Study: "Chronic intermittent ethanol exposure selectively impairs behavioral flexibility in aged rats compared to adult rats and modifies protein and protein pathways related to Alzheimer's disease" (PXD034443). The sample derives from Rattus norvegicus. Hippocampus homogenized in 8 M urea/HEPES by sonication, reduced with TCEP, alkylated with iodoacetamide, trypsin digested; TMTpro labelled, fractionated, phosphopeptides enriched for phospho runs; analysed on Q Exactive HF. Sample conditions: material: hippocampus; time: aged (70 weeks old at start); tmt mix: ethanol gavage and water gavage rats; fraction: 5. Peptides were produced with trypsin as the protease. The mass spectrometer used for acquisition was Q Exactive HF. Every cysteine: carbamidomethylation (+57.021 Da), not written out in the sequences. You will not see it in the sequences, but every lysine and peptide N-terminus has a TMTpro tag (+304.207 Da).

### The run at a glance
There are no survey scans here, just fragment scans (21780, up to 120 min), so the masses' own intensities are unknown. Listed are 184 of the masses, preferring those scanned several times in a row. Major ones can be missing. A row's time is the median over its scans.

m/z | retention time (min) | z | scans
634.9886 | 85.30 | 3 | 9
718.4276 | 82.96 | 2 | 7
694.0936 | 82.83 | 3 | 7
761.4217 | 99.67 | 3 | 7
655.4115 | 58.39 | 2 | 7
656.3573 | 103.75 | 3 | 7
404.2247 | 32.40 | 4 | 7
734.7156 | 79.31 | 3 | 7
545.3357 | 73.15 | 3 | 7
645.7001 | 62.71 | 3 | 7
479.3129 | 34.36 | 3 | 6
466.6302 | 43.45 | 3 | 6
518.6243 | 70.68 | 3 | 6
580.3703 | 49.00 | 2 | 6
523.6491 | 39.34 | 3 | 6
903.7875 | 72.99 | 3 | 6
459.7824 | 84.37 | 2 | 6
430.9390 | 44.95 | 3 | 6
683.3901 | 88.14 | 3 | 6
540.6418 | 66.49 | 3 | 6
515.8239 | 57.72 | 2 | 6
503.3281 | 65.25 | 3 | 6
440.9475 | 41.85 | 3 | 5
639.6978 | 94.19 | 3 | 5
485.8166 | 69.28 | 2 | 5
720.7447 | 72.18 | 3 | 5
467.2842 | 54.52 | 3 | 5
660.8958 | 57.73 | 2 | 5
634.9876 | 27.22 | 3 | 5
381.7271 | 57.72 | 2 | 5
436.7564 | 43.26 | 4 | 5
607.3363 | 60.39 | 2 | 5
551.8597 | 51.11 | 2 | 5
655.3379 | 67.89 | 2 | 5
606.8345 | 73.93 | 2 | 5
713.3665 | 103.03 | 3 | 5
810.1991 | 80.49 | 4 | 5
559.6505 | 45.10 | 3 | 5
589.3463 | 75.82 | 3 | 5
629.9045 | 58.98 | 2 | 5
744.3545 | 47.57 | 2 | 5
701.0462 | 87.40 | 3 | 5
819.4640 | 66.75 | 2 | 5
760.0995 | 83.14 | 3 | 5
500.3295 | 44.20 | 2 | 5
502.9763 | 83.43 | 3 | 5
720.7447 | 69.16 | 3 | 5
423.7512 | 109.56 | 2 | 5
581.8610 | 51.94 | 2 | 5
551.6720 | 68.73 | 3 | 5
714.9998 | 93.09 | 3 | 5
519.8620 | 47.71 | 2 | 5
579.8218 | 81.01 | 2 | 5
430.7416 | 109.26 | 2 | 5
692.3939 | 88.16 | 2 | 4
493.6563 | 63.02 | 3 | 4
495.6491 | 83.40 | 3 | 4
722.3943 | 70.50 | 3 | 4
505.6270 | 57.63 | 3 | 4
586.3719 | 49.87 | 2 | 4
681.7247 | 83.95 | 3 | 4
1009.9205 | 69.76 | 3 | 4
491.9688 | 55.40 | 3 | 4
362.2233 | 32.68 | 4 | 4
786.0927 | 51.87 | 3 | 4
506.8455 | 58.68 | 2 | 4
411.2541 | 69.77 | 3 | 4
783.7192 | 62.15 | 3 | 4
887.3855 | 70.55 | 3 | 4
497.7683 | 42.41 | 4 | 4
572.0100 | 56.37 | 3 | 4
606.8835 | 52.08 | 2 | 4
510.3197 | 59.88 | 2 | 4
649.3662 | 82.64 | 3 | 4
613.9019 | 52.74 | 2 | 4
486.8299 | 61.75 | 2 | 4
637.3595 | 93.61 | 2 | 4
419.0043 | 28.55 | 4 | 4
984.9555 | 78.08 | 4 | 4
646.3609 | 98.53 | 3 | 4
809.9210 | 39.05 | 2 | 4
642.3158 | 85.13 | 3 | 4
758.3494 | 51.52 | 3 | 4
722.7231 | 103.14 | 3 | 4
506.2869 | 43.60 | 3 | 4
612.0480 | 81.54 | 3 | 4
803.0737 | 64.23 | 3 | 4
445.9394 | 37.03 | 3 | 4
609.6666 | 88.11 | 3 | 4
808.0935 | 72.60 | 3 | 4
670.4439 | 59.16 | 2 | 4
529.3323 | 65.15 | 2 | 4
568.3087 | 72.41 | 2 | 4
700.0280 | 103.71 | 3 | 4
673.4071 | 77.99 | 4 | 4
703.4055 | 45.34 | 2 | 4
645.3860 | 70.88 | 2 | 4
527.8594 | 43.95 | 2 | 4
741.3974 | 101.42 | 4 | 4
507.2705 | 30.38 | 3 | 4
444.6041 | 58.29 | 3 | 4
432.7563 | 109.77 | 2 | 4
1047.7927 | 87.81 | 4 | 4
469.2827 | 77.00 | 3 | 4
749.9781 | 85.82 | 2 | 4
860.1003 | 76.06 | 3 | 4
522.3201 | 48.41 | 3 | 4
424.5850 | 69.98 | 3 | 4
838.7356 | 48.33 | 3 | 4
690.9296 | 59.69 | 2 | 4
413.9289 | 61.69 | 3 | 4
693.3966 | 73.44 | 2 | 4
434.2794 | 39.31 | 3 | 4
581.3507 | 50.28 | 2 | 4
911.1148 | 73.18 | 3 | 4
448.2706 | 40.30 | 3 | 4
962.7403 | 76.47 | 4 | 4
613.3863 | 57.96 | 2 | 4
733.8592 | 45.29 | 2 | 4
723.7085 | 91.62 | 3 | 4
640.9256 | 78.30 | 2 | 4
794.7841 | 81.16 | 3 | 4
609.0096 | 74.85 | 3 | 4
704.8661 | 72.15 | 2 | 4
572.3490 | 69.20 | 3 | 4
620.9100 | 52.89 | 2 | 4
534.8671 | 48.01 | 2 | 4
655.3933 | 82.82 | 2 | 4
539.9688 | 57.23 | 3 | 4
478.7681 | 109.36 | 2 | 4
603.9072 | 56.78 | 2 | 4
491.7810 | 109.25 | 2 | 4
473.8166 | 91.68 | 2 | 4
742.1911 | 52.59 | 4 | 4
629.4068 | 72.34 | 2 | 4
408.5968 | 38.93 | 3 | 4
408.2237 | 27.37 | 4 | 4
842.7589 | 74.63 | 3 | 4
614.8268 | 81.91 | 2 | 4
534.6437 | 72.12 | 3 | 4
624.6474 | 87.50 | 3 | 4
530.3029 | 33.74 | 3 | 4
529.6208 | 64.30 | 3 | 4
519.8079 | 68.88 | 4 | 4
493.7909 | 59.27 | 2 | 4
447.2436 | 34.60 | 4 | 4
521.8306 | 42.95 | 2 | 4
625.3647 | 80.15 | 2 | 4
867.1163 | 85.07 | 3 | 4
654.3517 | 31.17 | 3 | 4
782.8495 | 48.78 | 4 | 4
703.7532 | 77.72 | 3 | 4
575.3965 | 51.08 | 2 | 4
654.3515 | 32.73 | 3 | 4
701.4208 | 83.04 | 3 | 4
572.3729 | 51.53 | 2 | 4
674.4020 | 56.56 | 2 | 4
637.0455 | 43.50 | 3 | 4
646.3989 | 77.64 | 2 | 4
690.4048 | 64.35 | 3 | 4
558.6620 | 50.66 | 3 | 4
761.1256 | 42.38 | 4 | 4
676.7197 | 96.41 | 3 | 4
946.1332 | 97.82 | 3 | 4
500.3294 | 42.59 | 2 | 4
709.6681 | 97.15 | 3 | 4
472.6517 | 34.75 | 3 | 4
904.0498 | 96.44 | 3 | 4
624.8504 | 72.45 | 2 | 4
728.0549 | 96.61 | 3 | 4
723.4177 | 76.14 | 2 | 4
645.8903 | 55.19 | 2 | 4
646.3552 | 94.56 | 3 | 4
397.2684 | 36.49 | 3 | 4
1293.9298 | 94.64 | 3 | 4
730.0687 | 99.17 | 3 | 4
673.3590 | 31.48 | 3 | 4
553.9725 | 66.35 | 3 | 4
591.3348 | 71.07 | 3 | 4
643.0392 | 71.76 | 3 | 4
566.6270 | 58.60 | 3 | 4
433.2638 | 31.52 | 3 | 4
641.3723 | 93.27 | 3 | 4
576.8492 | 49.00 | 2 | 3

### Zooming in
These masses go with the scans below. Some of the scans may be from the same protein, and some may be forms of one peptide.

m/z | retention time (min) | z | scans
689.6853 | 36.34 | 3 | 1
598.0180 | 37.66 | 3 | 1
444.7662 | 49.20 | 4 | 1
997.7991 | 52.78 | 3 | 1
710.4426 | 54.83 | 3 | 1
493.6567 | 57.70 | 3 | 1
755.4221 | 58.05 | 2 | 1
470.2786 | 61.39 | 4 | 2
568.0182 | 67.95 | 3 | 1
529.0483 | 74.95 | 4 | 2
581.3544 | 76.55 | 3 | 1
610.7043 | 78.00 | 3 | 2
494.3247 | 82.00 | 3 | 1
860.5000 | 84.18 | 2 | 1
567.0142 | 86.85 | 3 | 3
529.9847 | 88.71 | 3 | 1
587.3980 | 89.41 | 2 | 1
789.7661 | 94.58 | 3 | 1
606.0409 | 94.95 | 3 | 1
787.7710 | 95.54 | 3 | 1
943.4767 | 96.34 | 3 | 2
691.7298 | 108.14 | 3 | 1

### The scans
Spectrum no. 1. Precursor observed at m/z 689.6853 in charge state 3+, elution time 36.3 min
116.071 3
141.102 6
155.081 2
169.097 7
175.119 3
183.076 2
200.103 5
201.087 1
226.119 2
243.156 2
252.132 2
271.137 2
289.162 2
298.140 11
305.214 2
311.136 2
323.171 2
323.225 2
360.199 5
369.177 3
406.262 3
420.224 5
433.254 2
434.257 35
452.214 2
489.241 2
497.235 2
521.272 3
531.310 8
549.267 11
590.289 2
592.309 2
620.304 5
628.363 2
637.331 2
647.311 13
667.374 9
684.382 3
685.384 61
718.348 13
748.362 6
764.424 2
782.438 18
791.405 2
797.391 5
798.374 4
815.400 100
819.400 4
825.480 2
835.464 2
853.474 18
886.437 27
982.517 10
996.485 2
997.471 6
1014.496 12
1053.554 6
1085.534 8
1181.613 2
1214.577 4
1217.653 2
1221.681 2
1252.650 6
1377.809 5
Peak annotations:
- 175.119: y1 +R
- 289.162: y3 +GG
- 360.199: y4 +A
- 489.241: y5 +E
- 590.289: y6 +T
- 647.311: y7 +G
- 718.348: y8 +A
- 815.400: y9 +P
- 886.437: y10 +A
- 1014.496: y11 +Q
- 1085.534: y12 +A
- 1214.577: y13 +E
- 434.257: b1 +E
- 531.310: b2 +P
- 628.363: b3 +P
- 685.384: b4 +G
- 782.438: b5 +P
- 853.474: b6 +A
- 982.517: b7 +E
- 1053.554: b8 +A
- 1181.613: b9 +Q
- 1252.650: b10 +A
- 797.391: y9-H2O
- 798.374: y9-NH3
- 996.485: y11-H2O
- 997.471: y11-NH3
- 667.374: b4-H2O
- 764.424: b5-H2O
- 835.464: b6-H2O
- 406.262: a1
- 825.480: a6
- 141.102: PA-CO internal
- 155.081: PG internal
- 169.097: PA internal
- 183.076: AE-H2O internal
- 200.103: AQ internal
- 201.087: AE internal
- 226.119: GPA internal
- 252.132: PPG internal
- 298.140: PAE internal
- 323.171: PGPA internal
- 369.177: PAEA internal
- 420.224: PPGPA internal
- 452.214: PGPAE internal
- 497.235: PAEAQ internal
- 549.267: PPGPAE internal
- 305.214: whole tag
Top candidate: EPPGPAEAQAPAGTEAGGR 99%
From: Solute carrier family 35, member F3 (Slc35f3, M0RA35)

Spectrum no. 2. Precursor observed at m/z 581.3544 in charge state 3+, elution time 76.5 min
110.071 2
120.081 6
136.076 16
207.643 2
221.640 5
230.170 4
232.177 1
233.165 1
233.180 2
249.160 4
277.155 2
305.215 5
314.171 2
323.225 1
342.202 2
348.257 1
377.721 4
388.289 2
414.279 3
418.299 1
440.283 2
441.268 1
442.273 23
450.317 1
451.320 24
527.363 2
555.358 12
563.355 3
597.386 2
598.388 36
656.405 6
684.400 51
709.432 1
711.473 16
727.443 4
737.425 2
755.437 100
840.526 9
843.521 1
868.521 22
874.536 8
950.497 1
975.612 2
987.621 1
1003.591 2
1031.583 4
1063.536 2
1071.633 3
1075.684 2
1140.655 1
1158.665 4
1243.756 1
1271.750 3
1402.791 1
Peak annotations:
- 451.320: y1 +K
- 598.388: y2 +F
- 711.473: y3 +L
- 874.536: y4 +Y
- 987.621: y5 +L
- 442.273: b1 +H
- 221.640: b1²⁺
- 555.358: b2 +L
- 684.400: b3 +E
- 755.437: b4 +A
- 868.521: b5 +L
- 1031.583: b6 +Y
- 737.425: b4-H2O
- 414.279: a1
- 527.363: a2
- 656.405: a3
- 727.443: a4
- 840.526: a5
- 1003.591: a6
- 249.160: LY-CO internal
- 277.155: LY internal
- 314.171: LEA internal
- 110.071: imm. H
- 120.081: imm. F
- 136.076: imm. Y
- 305.215: whole tag
Top candidate: HLEALYLFK 99%
From: Nuclear pore complex protein Nup98-Nup96 (Nup98, P49793)

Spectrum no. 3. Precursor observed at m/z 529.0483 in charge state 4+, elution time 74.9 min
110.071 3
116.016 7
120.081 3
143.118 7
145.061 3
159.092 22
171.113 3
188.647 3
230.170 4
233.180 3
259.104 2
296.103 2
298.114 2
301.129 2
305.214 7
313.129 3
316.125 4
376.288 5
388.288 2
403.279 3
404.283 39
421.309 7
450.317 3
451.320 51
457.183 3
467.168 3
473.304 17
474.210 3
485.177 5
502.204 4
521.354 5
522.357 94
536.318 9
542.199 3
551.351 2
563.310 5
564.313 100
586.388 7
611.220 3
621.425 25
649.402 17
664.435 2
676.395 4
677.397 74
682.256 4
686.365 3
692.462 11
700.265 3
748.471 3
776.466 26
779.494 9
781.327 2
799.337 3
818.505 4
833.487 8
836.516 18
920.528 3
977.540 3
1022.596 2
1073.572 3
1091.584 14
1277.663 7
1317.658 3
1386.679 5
Peak annotations:
- 451.320: y1 +K
- 522.357: y2 +A
- 621.425: y3 +V
- 692.462: y4 +A
- 779.494: y5 +S
- 836.516: y6 +G
- 1022.596: y7 +W
- 404.283: b1 +V
- 564.313: b2 +C
- 677.397: b3 +I
- 776.466: b4 +V
- 833.487: b5 +G
- 920.528: b6 +S
- 977.540: b7 +G
- 1091.584: b8 +N
- 1277.663: b9 +W
- 818.505: y6-H2O
- 1073.572: b8-H2O
- 1317.658: b10-NH3
- 376.288: a1
- 536.318: a2
- 649.402: a3
- 748.471: a4
- 143.118: AV-CO internal
- 145.061: GS internal
- 171.113: AV internal
- 259.104: SGN internal
- 301.129: NW internal
- 316.125: GSGN internal
- 159.092: imm. W
- 305.214: whole tag
Top candidate: VCIVGSGNWGSAVAK 99%
From: Glycerol-3-phosphate dehydrogenase [NAD(+)] (Gpd1l, D3ZAP9)

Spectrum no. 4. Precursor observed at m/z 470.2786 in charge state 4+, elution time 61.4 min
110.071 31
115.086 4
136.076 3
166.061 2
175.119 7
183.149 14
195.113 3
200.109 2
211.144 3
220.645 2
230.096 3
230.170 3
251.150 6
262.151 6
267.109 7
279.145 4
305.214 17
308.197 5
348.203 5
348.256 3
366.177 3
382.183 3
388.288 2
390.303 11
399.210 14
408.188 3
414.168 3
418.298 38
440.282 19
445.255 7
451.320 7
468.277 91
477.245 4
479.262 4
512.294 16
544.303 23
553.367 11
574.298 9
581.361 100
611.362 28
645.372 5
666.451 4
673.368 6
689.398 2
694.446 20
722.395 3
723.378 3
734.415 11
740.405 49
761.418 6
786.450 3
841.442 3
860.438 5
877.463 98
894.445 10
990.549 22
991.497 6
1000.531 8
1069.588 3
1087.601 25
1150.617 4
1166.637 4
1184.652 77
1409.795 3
Peak annotations:
- 175.119: y1 +R
- 262.151: y2 +S
- 399.210: y3 +H
- 200.109: y3²⁺
- 512.294: y4 +I
- 611.362: y5 +V
- 740.405: y6 +E
- 877.463: y7 +H
- 990.549: y8 +I
- 1087.601: y9 +P
- 544.303: y9²⁺
- 1184.652: y10 +P
- 468.277: b1 +Y
- 581.361: b2 +L
- 694.446: b3 +L
- 382.183: y3-NH3
- 722.395: y6-H2O
- 723.378: y6-NH3
- 860.438: y7-NH3
- 1069.588: y9-H2O
- 1166.637: y10-H2O
- 440.282: a1
- 553.367: a2
- 666.451: a3
- 183.149: LP-CO internal
- 195.113: PP internal
- 211.144: LP internal
- 251.150: IH internal
- 267.109: HE internal
- 308.197: LPP internal
- 348.203: PIH internal
- 366.177: HEV internal
- 445.255: PPIH internal
- 477.245: PIHE internal
- 479.262: IHEV internal
- 574.298: PPIHE internal
- 673.368: PPIHEV internal
- 689.398: PIHEVI internal
- 110.071: imm. H
- 136.076: imm. Y
- 305.214: whole tag
Top candidate: YLLPPIHEVIHSR 99%
From: Hyaluronan and proteoglycan link protein 2 (Hapln2, Q9ESM2)

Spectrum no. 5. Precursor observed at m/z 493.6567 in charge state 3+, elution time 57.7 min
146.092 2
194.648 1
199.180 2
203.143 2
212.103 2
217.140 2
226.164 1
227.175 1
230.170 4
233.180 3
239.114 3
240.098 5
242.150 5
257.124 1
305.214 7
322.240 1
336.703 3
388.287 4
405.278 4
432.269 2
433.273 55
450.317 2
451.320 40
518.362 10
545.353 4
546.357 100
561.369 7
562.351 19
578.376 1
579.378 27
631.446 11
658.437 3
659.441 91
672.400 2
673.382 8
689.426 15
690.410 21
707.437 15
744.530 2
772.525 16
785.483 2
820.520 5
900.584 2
Peak annotations:
- 451.320: y1 +K
- 226.164: y1²⁺
- 579.378: y2 +Q
- 707.437: y3 +Q
- 820.520: y4 +I
- 433.273: b1 +Q
- 546.357: b2 +L
- 659.441: b3 +L
- 772.525: b4 +I
- 900.584: b5 +Q
- 561.369: y2-H2O
- 562.351: y2-NH3
- 689.426: y3-H2O
- 690.410: y3-NH3
- 405.278: a1
- 518.362: a2
- 631.446: a3
- 744.530: a4
- 199.180: LL-CO internal
- 227.175: LL internal
- 242.150: IQ internal
- 257.124: QQ internal
- 305.214: whole tag
Top candidate: QLLIQQK 90% or QLLLQQK 10%
I/L variants: identical fragment masses.
From: Early endosome antigen 1 (Eea1, A0A8I6AIN6)

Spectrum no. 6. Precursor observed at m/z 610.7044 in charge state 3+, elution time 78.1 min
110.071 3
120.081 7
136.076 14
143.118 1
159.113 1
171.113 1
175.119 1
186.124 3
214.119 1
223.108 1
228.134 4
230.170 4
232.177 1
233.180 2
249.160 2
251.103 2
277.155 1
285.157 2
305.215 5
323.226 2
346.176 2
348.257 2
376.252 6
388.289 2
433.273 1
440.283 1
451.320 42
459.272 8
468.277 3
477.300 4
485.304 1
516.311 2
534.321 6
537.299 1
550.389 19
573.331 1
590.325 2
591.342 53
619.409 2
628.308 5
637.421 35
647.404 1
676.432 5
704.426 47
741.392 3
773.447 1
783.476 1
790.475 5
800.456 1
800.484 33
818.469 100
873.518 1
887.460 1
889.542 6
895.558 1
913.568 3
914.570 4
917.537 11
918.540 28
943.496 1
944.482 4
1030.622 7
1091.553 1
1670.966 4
Peak annotations:
- 451.320: y1 +K
- 550.389: y2 +V
- 637.421: y3 +S
- 800.484: y4 +Y
- 913.568: y5 +L
- 376.252: b1 +A
- 477.300: b2 +T
- 534.321: b3 +G
- 591.342: b4 +G
- 704.426: b5 +L
- 818.469: b6 +N
- 917.537: b7 +V
- 1030.622: b8 +L
- 619.409: y3-H2O
- 895.558: y5-H2O
- 516.311: b3-H2O
- 573.331: b4-H2O
- 800.456: b6-H2O
- 348.257: a1
- 676.432: a5
- 790.475: a6
- 889.542: a7
- 143.118: GL-CO internal
- 171.113: GL internal
- 186.124: NV-CO internal
- 214.119: NV internal
- 223.108: YS-CO internal
- 228.134: LN internal
- 249.160: LY-CO internal
- 251.103: YS internal
- 277.155: LY internal
- 285.157: GLN internal
- 136.076: imm. Y
- 305.215: whole tag
Top candidate: ATGGLNVLYSVK 99%
From: Sacsin (Sacs, D4A1D3)

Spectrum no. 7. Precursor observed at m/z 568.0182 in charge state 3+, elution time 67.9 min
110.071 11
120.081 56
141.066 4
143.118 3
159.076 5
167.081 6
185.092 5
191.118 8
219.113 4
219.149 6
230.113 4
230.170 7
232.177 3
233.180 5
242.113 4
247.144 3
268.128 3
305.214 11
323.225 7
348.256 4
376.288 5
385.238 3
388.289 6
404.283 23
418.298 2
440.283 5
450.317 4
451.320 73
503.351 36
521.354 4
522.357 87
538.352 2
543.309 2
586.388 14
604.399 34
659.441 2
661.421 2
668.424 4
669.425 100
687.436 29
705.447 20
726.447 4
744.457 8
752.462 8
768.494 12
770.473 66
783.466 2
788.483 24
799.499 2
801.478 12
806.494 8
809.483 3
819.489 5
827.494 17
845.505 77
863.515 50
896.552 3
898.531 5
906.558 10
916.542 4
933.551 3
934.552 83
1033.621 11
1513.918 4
Peak annotations:
- 451.320: y1 +K
- 522.357: y2 +A
- 669.425: y3 +F
- 768.494: y4 +V
- 896.552: y6 +GA
- 404.283: b1 +V
- 503.351: b2 +V
- 604.399: b3 +T
- 705.447: b4 +T
- 806.494: b5 +T
- 863.515: b6 +G
- 934.552: b7 +A
- 1033.621: b8 +V
- 586.388: b3-H2O
- 687.436: b4-H2O
- 788.483: b5-H2O
- 845.505: b6-H2O
- 916.542: b7-H2O
- 376.288: a1
- 906.558: a7
- 141.066: TG-H2O internal
- 159.076: TG internal
- 191.118: FA-CO internal
- 219.113: FA internal
- 219.149: VF-CO internal
- 230.113: TGA internal
- 247.144: VF internal
- 120.081: imm. F
- 305.214: whole tag
Top candidate: VVTTTGAVFAK 99%
From: Receptor-type tyrosine-protein phosphatase F (Q4JFC6)

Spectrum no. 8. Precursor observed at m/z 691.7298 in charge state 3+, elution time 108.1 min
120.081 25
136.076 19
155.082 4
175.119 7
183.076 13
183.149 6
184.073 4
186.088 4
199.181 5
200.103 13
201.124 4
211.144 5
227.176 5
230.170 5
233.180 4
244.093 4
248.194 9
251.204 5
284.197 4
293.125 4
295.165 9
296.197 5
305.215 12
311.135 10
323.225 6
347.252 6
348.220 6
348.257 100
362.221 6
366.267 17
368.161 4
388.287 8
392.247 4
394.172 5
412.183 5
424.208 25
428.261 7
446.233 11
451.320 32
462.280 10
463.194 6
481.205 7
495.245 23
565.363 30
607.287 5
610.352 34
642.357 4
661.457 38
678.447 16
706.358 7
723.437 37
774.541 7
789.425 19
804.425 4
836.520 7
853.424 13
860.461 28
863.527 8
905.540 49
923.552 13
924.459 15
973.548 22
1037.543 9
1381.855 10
Peak annotations:
- 175.119: y1 +R
- 607.287: y5
- 706.358: y6 +V
- 853.424: y7 +F
- 924.459: y8 +A
- 1037.543: y9 +L
- 392.247: b1 +S
- 610.352: b3 +AF
- 723.437: b4 +L
- 836.520: b5 +L
- 923.552: b6 +S
- 428.261: y4-CH4SO
- 642.357: y6-CH4SO
- 789.425: y7-CH4SO
- 860.461: y8-CH4SO
- 973.548: y9-CH4SO
- 905.540: b6-H2O
- 120.081: imm. F
- 305.215: whole tag
Top candidate: SAFLLSILAFVDM(+15.99)VAR 99%
From: Monocarboxylate transporter 1 (Slc16a1, P53987)

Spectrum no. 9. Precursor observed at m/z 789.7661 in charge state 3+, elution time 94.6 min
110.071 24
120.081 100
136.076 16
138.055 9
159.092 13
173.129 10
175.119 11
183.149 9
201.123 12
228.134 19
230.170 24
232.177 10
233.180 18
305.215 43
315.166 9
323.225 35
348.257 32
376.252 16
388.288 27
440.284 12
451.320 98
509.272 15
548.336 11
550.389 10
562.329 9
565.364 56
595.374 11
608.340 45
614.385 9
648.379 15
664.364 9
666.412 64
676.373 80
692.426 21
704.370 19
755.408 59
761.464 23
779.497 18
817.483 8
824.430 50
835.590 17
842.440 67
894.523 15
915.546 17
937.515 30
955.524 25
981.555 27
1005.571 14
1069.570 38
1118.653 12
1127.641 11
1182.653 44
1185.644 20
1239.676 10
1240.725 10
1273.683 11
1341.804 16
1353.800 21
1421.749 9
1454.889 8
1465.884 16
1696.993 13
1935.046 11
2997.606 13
Peak annotations:
- 451.320: y1 +K
- 565.364: y2 +N
- 666.412: y3 +T
- 779.497: y4 +L
- 894.523: y5 +D
- 981.555: y6 +S
- 1185.644: y8 +GF
- 509.272: b2 +GM(+15.99)
- 608.340: b3 +V
- 755.408: b4 +F
- 842.440: b5 +S
- 955.524: b6 +I
- 1069.570: b7 +N
- 1182.653: b8 +L
- 1239.676: b9 +G
- 548.336: y2-NH3
- 824.430: b5-H2O
- 937.515: b6-H2O
- 1005.571: b7-CH4SO
- 1118.653: b8-CH4SO
- 173.129: SI-CO internal
- 201.123: SI internal
- 228.134: IN internal
- 315.166: SIN internal
- 120.081: imm. F
- 305.215: whole tag
Top candidate: GM(+15.99)VFSINLGFSDLTNK 99%
From: FACT complex subunit (Supt16h, D4A4J0)

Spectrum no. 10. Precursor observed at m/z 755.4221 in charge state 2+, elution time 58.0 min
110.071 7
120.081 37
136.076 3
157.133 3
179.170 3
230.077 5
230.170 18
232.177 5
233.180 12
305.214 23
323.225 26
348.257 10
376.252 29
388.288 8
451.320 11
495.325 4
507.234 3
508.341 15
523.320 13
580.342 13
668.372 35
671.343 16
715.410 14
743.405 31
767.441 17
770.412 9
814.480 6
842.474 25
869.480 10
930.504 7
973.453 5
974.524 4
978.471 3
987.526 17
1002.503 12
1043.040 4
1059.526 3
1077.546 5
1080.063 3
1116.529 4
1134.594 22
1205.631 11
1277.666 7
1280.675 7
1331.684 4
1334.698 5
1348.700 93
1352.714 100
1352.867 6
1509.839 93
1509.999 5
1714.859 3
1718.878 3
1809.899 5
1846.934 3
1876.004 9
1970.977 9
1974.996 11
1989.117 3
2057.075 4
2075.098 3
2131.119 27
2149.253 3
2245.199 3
Peak annotations:
- 451.320: y1 +K
- 508.341: y2 +G
- 668.372: y3 +C
- 767.441: y4 +V
- 930.504: y5 +Y
- 987.526: y6 +G
- 1134.594: y7 +F
- 376.252: b1 +A
- 523.320: b2 +F
- 580.342: b3 +G
- 743.405: b4 +Y
- 842.474: b5 +V
- 1002.503: b6 +C
- 1059.526: b7 +G
- 348.257: a1
- 495.325: a2
- 715.410: a4
- 814.480: a5
- 1509.839: precursor
- 120.081: imm. F
- 136.076: imm. Y
- 305.214: whole tag
Top candidate: AFGYVCGK 99%
From: Disabled homolog 1 (Dab1, Q8CJH2)

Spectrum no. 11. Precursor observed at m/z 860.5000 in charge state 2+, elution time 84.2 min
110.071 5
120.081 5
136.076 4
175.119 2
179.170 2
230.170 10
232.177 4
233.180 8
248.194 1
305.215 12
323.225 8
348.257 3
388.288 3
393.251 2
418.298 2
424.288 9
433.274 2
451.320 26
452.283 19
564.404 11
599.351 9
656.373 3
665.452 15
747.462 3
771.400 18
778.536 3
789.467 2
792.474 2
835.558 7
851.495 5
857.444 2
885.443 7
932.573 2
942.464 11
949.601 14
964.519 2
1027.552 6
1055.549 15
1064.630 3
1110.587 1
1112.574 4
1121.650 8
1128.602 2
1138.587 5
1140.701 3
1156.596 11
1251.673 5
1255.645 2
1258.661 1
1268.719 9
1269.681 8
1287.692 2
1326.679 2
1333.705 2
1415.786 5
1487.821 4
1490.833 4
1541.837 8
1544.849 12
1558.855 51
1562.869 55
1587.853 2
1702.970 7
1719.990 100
Peak annotations:
- 451.320: y1 +K
- 564.404: y2 +L
- 665.452: y3 +T
- 778.536: y4 +L
- 835.558: y5 +G
- 949.601: y6 +N
- 1064.630: y7 +D
- 1121.650: y8 +G
- 1268.719: y9 +F
- 452.283: b1 +F
- 599.351: b2 +F
- 656.373: b3 +G
- 771.400: b4 +D
- 885.443: b5 +N
- 942.464: b6 +G
- 1055.549: b7 +L
- 1156.596: b8 +T
- 1269.681: b9 +L
- 932.573: y6-NH3
- 1138.587: b8-H2O
- 1251.673: b9-H2O
- 424.288: a1
- 857.444: a5
- 1027.552: a7
- 1128.602: a8
- 851.495: precursor-H2O²⁺
- 1719.990: precursor
- 120.081: imm. F
- 305.215: whole tag
Top candidate: FFGDNGLTLK 99%
From: Solute carrier family 35, member F3 (Slc35f3, M0RA35)

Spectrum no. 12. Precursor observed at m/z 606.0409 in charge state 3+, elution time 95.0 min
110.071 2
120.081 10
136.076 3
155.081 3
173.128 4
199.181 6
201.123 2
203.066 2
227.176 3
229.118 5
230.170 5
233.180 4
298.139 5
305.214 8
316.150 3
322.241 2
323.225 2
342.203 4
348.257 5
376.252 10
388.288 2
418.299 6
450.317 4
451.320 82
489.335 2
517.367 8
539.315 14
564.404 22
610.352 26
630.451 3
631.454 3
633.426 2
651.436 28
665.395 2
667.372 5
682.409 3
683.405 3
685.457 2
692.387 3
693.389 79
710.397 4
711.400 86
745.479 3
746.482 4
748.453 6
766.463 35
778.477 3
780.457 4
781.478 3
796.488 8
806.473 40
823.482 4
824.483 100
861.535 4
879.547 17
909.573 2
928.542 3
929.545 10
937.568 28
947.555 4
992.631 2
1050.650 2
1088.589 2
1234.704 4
Peak annotations:
- 451.320: y1 +K
- 564.404: y2 +I
- 651.436: y3 +S
- 766.463: y4 +D
- 879.547: y5 +L
- 992.631: y6 +I
- 376.252: b1 +A
- 539.315: b2 +Y
- 610.352: b3 +A
- 711.400: b4 +T
- 824.483: b5 +L
- 937.568: b6 +I
- 1050.650: b7 +L
- 633.426: y3-H2O
- 748.453: y4-H2O
- 861.535: y5-H2O
- 693.389: b4-H2O
- 806.473: b5-H2O
- 1234.704: b9-H2O
- 348.257: a1
- 683.405: a4
- 796.488: a5
- 909.573: a6
- 173.128: SI-CO internal
- 199.181: LI-CO internal
- 201.123: SI internal
- 203.066: DS internal
- 227.176: LI internal
- 229.118: LD internal
- 298.139: LDS-H2O internal
- 316.150: LDS internal
- 342.203: ILD internal
- 136.076: imm. Y
- 305.214: whole tag
Top candidate: AYATLILDSIK 99%
From: Sacsin (Sacs, D4A1D3)

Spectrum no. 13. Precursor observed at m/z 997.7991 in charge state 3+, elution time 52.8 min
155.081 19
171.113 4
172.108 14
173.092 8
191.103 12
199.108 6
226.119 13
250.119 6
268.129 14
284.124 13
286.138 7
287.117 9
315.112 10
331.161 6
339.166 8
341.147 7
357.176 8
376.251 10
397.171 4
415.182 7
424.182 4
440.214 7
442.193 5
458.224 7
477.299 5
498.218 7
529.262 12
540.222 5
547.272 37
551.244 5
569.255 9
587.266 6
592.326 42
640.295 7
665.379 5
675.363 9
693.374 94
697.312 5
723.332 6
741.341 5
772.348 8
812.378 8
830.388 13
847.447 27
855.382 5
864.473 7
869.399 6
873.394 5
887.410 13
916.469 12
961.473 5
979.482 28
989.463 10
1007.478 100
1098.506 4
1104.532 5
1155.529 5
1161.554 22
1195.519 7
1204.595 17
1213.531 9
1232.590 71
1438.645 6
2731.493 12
Peak annotations:
- 191.103: y2 +TA
- 547.272: y6
- 830.388: y9 +PGE
- 887.410: y10 +G
- 376.251: b1 +A
- 477.299: b2 +T
- 592.326: b3 +D
- 693.374: b4 +T
- 847.447: b6 +PG
- 1007.478: b7 +C
- 1104.532: b8 +P
- 1161.554: b9 +G
- 1232.590: b10 +A
- 173.092: y2-H2O
- 331.161: y4-H2O
- 529.262: y6-H2O
- 812.378: y9-H2O
- 869.399: y10-H2O
- 1098.506: y12-H2O
- 1155.529: y13-H2O
- 675.363: b4-H2O
- 989.463: b7-H2O
- 665.379: a4
- 979.482: a7
- 1204.595: a10
- 155.081: PG internal
- 171.113: TP-CO internal
- 199.108: TP internal
- 226.119: PGA internal
- 268.129: PST-H2O internal
- 284.124: PGE internal
- 286.138: PST internal
- 315.112: PGC internal
- 341.147: GPGE internal
- 357.176: APST internal
- 415.182: TDTP internal
- 458.224: PTSAT internal
- 540.222: PGCPGA internal
- 569.255: PGEPTS internal
- 587.266: PSTETA internal
Top candidate: ATDTPGCPGAPSTETAGQTGPGEPTSATA 90%
From: Taxilin alpha (Txlna, B2GV14)

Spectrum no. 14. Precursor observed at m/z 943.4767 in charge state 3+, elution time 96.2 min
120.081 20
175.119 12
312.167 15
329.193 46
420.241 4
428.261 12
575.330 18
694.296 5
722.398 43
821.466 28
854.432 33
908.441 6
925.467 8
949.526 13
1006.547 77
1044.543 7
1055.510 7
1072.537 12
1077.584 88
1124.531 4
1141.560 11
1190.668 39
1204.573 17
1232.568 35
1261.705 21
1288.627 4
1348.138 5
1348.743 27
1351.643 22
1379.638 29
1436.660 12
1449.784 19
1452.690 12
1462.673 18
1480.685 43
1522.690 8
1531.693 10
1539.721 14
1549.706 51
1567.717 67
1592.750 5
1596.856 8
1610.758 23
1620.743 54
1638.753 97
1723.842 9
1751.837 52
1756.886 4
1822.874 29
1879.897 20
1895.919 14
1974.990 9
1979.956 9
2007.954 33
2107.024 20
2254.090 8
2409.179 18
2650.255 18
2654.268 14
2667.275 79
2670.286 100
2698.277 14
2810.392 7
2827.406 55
Peak annotations:
- 175.119: y1 +R
- 329.193: y3 +PG
- 428.261: y4 +V
- 575.330: y5 +F
- 722.398: y6 +F
- 821.466: y7 +V
- 949.526: y8 +Q
- 1006.547: y9 +G
- 1077.584: y10 +A
- 1190.668: y11 +L
- 1261.705: y12 +A
- 1348.743: y13 +S
- 1449.784: y14 +T
- 1596.856: y15 +F
- 1756.886: y16 +C
- 1974.990: y18 +AF
- 2409.179: y21 +RYD
- 420.241: b1 +D
- 854.432: b4 +RYD
- 925.467: b5 +A
- 1072.537: b6 +F
- 1232.568: b7 +C
- 1379.638: b8 +F
- 1480.685: b9 +T
- 1567.717: b10 +S
- 1638.753: b11 +A
- 1751.837: b12 +L
- 1822.874: b13 +A
- 1879.897: b14 +G
- 2007.954: b15 +Q
- 2107.024: b16 +V
- 2254.090: b17 +F
- 312.167: y3-NH3
- 908.441: b5-NH3
- 1055.510: b6-NH3
- 1462.673: b9-H2O
- 1549.706: b10-H2O
- 1620.743: b11-H2O
- 1044.543: a6
- 1204.573: a7
- 1351.643: a8
- 1452.690: a9
- 1539.721: a10
- 1610.758: a11
- 1723.842: a12
- 1979.956: a15
- 120.081: imm. F
Top candidate: DRYDAFCFTSALAGQVFFVPGR 99%
From: Hyaluronan and proteoglycan link protein 2 (Hapln2, Q9ESM2)

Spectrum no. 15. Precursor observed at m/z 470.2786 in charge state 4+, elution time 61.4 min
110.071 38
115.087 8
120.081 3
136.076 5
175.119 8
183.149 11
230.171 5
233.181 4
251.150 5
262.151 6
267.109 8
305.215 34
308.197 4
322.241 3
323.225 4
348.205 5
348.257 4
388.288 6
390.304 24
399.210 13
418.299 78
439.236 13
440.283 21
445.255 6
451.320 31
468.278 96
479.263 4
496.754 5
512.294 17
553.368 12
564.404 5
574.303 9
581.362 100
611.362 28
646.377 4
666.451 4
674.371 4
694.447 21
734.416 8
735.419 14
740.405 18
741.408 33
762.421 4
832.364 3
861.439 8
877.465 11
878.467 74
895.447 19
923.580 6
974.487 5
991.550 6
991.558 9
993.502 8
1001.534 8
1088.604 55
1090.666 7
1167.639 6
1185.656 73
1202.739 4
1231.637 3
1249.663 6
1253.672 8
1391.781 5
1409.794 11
The same precursor as scan 4 and at about the same time. The peaks in common include scan 4's b3, y1, y2, y3, y4, y5, y6 and y7.
Peak annotations:
- 175.119: y1 +R
- 262.151: y2 +S
- 399.210: y3 +H
- 512.294: y4 +I
- 611.362: y5 +V
- 740.405: y6 +E
- 877.465: y7 +H
- 439.236: y7²⁺
- 468.278: b1 +Y
- 581.362: b2 +L
- 694.447: b3 +L
- 440.283: a1
- 553.368: a2
- 666.451: a3
- 308.197: LPP internal
- 348.205: PIH internal
- 445.255: PPIH internal
- 479.263: IHEV internal
- 574.303: PPIHE internal
- 110.071: imm. H
- 136.076: imm. Y
- 305.215: whole tag
Top candidate: YLLPPIHEVIHSR 99%
From: Hyaluronan and proteoglycan link protein 2 (Hapln2, Q9ESM2)

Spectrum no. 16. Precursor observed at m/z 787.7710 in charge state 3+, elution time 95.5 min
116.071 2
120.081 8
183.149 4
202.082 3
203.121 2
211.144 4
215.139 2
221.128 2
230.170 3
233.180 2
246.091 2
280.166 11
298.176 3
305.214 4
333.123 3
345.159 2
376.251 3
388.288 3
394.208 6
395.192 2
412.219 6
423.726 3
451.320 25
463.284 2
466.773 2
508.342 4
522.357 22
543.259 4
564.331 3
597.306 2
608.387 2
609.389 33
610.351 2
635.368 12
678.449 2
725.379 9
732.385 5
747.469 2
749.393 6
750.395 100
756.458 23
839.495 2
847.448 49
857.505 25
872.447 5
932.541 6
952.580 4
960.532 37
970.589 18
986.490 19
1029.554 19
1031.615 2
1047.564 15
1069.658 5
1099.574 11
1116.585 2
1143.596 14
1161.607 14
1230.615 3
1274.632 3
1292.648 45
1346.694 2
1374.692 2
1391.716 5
Peak annotations:
- 451.320: y1 +K
- 522.357: y2 +A
- 609.389: y3 +S
- 756.458: y4 +F
- 857.505: y5 +T
- 970.589: y6 +L
- 1069.658: y7 +V
- 376.251: b1 +A
- 463.284: b2 +S
- 564.331: b3 +T
- 635.368: b4 +A
- 750.395: b5 +D
- 847.448: b6 +P
- 960.532: b7 +L
- 1047.564: b8 +S
- 1161.607: b9 +N
- 1292.648: b10 +M
- 1391.716: b11 +V
- 839.495: y5-H2O
- 952.580: y6-H2O
- 732.385: b5-H2O
- 1029.554: b8-H2O
- 1143.596: b9-H2O
- 1274.632: b10-H2O
- 1374.692: b11-NH3
- 932.541: a7
- 183.149: PL-CO internal
- 202.082: SN internal
- 211.144: PL internal
- 215.139: LT internal
- 246.091: NM internal
- 280.166: PLS-H2O internal
- 298.176: PLS internal
- 333.123: SNM internal
- 345.159: NMV internal
- 412.219: PLSN internal
- 543.259: PLSNM internal
- 120.081: imm. F
- 305.214: whole tag
Top candidate: ASTADPLSNMVLTFSAK 99%
From: NADH dehydrogenase [ubiquinone] iron-sulfur protein 4, mitochondrial (Ndufs4, Q5XIF3)

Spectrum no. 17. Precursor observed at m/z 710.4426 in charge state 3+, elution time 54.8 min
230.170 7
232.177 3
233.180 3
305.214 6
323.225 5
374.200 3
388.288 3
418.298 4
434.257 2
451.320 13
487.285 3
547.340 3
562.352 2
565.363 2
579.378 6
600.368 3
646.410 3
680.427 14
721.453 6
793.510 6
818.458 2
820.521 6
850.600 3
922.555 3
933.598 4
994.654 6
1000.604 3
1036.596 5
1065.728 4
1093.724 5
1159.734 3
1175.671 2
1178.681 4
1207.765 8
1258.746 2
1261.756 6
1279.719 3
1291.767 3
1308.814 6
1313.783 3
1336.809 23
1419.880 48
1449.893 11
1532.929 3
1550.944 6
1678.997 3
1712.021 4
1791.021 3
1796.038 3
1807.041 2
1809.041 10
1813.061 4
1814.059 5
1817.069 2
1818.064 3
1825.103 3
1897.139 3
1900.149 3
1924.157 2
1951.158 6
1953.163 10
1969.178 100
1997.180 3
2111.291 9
Peak annotations:
- 451.320: y1 +K
- 579.378: y2 +Q
- 680.427: y3 +T
- 793.510: y4 +L
- 922.555: y5 +E
- 1036.596: y6 +N
- 1279.719: y9 +GSV
- 1712.021: y10 +K
- 418.298: b1 +L
- 850.600: b2 +K
- 994.654: b4 +GS
- 1093.724: b5 +V
- 1207.765: b6 +N
- 1336.809: b7 +E
- 1449.893: b8 +L
- 1550.944: b9 +T
- 1678.997: b10 +Q
- 562.352: y2-NH3
- 1532.929: b9-H2O
- 1065.728: a5
- 1308.814: a7
- 305.214: whole tag
Top candidate: LKGSVNELTQK 99%
From: Early endosome antigen 1 (Eea1, A0A8I6AIN6)

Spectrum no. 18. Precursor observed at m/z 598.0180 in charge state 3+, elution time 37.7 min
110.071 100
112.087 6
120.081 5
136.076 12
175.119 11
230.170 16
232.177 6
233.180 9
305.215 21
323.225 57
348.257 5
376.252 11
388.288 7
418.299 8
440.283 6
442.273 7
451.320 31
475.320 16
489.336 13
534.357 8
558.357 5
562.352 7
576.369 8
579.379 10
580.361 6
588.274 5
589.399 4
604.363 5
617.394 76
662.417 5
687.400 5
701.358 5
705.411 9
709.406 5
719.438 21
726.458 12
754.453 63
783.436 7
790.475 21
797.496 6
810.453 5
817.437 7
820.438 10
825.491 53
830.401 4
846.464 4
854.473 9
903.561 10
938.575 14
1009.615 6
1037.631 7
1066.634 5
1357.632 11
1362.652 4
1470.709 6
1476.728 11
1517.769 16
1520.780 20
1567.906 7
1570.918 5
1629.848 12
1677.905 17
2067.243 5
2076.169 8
Peak annotations:
- 451.320: y1 +K
- 579.379: y2 +Q
- 783.436: y4 +GM(+15.99)
- 854.473: y5 +A
- 418.299: b1 +L
- 489.336: b2 +A
- 617.394: b3 +Q
- 754.453: b4 +H
- 825.491: b5 +A
- 938.575: b6 +L
- 1009.615: b7 +A
- 1066.634: b8 +G
- 562.352: y2-NH3
- 662.417: y3-CH4SO
- 719.438: y4-CH4SO
- 790.475: y5-CH4SO
- 903.561: y6-CH4SO
- 589.399: a3
- 726.458: a4
- 797.496: a5
- 110.071: imm. H
- 305.215: whole tag
Top candidate: LAQHALAGM(+15.99)QK 99%
From: ARFGEF family member 3 (Arfgef3, A0A8I5ZMK5)

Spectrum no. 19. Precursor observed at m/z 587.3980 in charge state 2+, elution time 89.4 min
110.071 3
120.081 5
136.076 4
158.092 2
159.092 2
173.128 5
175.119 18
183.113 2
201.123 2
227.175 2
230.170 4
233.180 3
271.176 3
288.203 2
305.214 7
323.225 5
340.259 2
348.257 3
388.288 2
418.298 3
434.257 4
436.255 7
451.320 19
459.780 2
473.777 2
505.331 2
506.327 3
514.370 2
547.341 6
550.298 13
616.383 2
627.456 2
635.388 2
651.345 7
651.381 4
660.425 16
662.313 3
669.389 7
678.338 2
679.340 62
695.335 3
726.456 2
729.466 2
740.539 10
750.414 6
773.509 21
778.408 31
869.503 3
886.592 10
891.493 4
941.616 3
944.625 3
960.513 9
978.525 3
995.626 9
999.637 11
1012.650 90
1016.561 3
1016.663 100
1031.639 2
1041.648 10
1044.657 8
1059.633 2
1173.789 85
Peak annotations:
- 175.119: y1 +R
- 288.203: y2 +I
- 514.370: y4 +LI
- 627.456: y5 +L
- 740.539: y6 +I
- 434.257: b1 +E
- 547.341: b2 +I
- 660.425: b3 +L
- 773.509: b4 +L
- 886.592: b5 +I
- 158.092: y1-NH3
- 271.176: y2-NH3
- 1173.789: precursor
- 305.214: whole tag
Top candidate: EILLIIR 50% or EILILLR 30%
I/L variants: identical fragment masses.
From: a variant or close relative of Active breakpoint cluster region-related protein (Abr, A0A0G2JTR4), if the peptide is right

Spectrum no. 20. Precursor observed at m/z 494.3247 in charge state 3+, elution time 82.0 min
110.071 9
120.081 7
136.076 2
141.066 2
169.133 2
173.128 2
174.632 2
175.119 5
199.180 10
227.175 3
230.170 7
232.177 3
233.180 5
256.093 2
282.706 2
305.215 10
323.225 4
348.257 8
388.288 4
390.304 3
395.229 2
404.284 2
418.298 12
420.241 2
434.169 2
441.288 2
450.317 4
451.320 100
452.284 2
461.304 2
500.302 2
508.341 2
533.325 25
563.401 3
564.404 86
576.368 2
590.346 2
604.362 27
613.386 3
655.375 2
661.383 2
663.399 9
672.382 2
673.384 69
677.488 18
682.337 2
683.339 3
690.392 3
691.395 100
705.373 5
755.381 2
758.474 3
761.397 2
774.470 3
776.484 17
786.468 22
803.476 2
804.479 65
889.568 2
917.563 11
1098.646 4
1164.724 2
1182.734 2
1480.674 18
Peak annotations:
- 451.320: y1 +K
- 564.404: y2 +I
- 282.706: y2²⁺
- 677.488: y3 +I
- 418.298: b1 +L
- 533.325: b2 +D
- 604.362: b3 +A
- 691.395: b4 +S
- 804.479: b5 +L
- 917.563: b6 +I
- 673.384: b4-H2O
- 786.468: b5-H2O
- 390.304: a1
- 576.368: a3
- 663.399: a4
- 776.484: a5
- 889.568: a6
- 199.180: LI-CO internal
- 227.175: LI internal
- 305.215: whole tag
Top candidate: LDASLIIK 99%
From: Hyaluronan and proteoglycan link protein 2 (Hapln2, Q9ESM2)

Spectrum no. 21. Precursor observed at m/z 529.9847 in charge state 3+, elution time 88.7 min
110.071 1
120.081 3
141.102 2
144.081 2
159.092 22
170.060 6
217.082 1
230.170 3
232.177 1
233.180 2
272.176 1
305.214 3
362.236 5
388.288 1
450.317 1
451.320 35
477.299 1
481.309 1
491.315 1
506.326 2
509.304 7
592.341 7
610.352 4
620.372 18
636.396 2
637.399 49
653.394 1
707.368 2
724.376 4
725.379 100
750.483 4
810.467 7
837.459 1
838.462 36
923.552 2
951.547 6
Peak annotations:
- 451.320: y1 +K
- 637.399: y2 +W
- 750.483: y3 +I
- 362.236: b1 +G
- 509.304: b2 +F
- 610.352: b3 +T
- 725.379: b4 +D
- 838.462: b5 +L
- 951.547: b6 +I
- 620.372: y2-NH3
- 592.341: b3-H2O
- 707.368: b4-H2O
- 481.309: a2
- 810.467: a5
- 923.552: a6
- 217.082: TD internal
- 120.081: imm. F
- 159.092: imm. W
- 305.214: whole tag
Top candidate: GFTDLIWK 99%
From: ARFGEF family member 3 (Arfgef3, A0A8I5ZMK5)

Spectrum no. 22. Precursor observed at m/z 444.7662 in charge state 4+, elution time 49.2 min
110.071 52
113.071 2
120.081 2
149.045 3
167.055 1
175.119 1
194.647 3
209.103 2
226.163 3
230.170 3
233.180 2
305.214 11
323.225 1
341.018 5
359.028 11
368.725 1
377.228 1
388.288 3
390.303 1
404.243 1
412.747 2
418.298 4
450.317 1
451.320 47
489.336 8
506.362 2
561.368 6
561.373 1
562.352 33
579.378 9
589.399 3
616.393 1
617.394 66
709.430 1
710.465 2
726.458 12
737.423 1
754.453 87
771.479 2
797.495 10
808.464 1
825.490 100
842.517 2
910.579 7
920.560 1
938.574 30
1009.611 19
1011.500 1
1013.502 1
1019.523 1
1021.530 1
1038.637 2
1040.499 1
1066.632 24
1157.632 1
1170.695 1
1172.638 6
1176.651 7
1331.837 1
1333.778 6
Compared with scan 18, this peptide measures about 16.00 Da lighter. Recurring here: that scan's b3, b4, b5, b6, b7, b8, y1 and y2.
Peak annotations:
- 451.320: y1 +K
- 226.163: y1²⁺
- 579.378: y2 +Q
- 418.298: b1 +L
- 489.336: b2 +A
- 617.394: b3 +Q
- 754.453: b4 +H
- 825.490: b5 +A
- 938.574: b6 +L
- 1009.611: b7 +A
- 1066.632: b8 +G
- 561.368: y2-H2O
- 562.352: y2-NH3
- 737.423: b4-NH3
- 368.725: b4-H2O²⁺
- 808.464: b5-NH3
- 404.243: b5-H2O²⁺
- 920.560: b6-H2O
- 390.303: a1
- 589.399: a3
- 726.458: a4
- 797.495: a5
- 910.579: a6
- 1038.637: a8
- 209.103: HA internal
- 110.071: imm. H
- 305.214: whole tag
Top candidate: LAQHALAGMQK 99%
From: ARFGEF family member 3 (Arfgef3, A0A8I5ZMK5)

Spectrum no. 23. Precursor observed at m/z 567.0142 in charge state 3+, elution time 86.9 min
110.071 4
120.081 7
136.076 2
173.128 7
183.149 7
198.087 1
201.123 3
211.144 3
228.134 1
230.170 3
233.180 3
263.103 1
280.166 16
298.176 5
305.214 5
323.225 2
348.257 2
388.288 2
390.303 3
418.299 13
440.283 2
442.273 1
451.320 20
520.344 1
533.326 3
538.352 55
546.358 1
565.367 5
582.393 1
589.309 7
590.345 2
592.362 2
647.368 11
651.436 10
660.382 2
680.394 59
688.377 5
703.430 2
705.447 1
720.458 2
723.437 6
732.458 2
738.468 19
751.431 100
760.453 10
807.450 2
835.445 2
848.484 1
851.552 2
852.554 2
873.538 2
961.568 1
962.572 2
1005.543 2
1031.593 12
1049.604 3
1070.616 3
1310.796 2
Peak annotations:
- 451.320: y1 +K
- 538.352: y2 +S
- 651.436: y3 +I
- 738.468: y4 +S
- 851.552: y5 +L
- 418.299: b1 +L
- 565.367: b2 +F
- 680.394: b3 +D
- 751.431: b4 +A
- 848.484: b5 +P
- 961.568: b6 +L
- 520.344: y2-H2O
- 720.458: y4-H2O
- 390.303: a1
- 723.437: a4
- 173.128: LS-CO internal
- 183.149: PL-CO internal
- 201.123: LS internal
- 211.144: PL internal
- 263.103: FD internal
- 280.166: PLS-H2O internal
- 298.176: PLS internal
- 120.081: imm. F
- 305.214: whole tag
Top candidate: LFDAPLSISK 99%
From: WASH complex subunit 1 (Washc1, B2RYF7)

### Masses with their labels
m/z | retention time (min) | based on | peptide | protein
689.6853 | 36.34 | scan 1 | EPPGPAEAQAPAGTEAGGR | Slc35f3
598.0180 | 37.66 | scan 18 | LAQHALAGM(+15.99)QK | Arfgef3
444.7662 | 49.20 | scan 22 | LAQHALAGMQK | Arfgef3
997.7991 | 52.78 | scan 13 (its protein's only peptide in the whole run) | ATDTPGCPGAPSTETAGQTGPGEPTSATA | Txlna (rests on one peptide)
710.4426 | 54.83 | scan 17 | LKGSVNELTQK | Eea1
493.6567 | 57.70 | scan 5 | QLLIQQK | Eea1
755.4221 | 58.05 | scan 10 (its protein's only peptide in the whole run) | AFGYVCGK | Dab1 (rests on one peptide)
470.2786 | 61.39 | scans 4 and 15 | YLLPPIHEVIHSR | Hapln2
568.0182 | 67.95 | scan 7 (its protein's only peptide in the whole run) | VVTTTGAVFAK | Receptor-type tyrosine-protein phosphatase F (Q4JFC6) (rests on one peptide)
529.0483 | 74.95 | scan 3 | VCIVGSGNWGSAVAK | Gpd1l
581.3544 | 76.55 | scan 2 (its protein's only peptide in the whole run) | HLEALYLFK | Nup98 (rests on one peptide)
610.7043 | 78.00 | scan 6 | ATGGLNVLYSVK | Sacs
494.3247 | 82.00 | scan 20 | LDASLIIK | Hapln2
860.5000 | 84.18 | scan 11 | FFGDNGLTLK | Slc35f3
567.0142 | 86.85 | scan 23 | LFDAPLSISK | Washc1
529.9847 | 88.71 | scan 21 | GFTDLIWK | Arfgef3
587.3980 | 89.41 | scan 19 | EILLIIR (uncertain) | a variant or close relative of Abr, if the peptide is right
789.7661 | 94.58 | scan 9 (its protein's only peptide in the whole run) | GM(+15.99)VFSINLGFSDLTNK | Supt16h (rests on one peptide)
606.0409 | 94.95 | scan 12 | AYATLILDSIK | Sacs
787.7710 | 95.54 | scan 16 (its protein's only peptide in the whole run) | ASTADPLSNMVLTFSAK | Ndufs4 (rests on one peptide)
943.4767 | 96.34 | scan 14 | DRYDAFCFTSALAGQVFFVPGR | Hapln2
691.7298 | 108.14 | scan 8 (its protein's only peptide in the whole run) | SAFLLSILAFVDM(+15.99)VAR | Slc16a1 (rests on one peptide)

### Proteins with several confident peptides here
- Scans 1 and 11: 2 peptides of Solute carrier family 35, member F3 (Slc35f3, M0RA35). These scans cover residues 101-119 and 208-217 of its 490 residues.
- Scans 4, 14, 15 and 20: 3 peptides of Hyaluronan and proteoglycan link protein 2 (Hapln2, Q9ESM2). These scans cover residues 37-49, 110-117 and 235-256 of its 341 residues.
- Scans 5 and 17: 2 peptides of Early endosome antigen 1 (Eea1, A0A8I6AIN6). These scans cover residues 440-450 and 1313-1319 of its 1558 residues.
- Scans 6 and 12: 2 peptides of Sacsin (Sacs, D4A1D3). These scans cover residues 502-512 and 2765-2776 of its 4590 residues.
- Scans 18, 21 and 22: 2 peptides of ARFGEF family member 3 (Arfgef3, A0A8I5ZMK5). These scans cover residues 64-74 and 251-258 of its 2171 residues.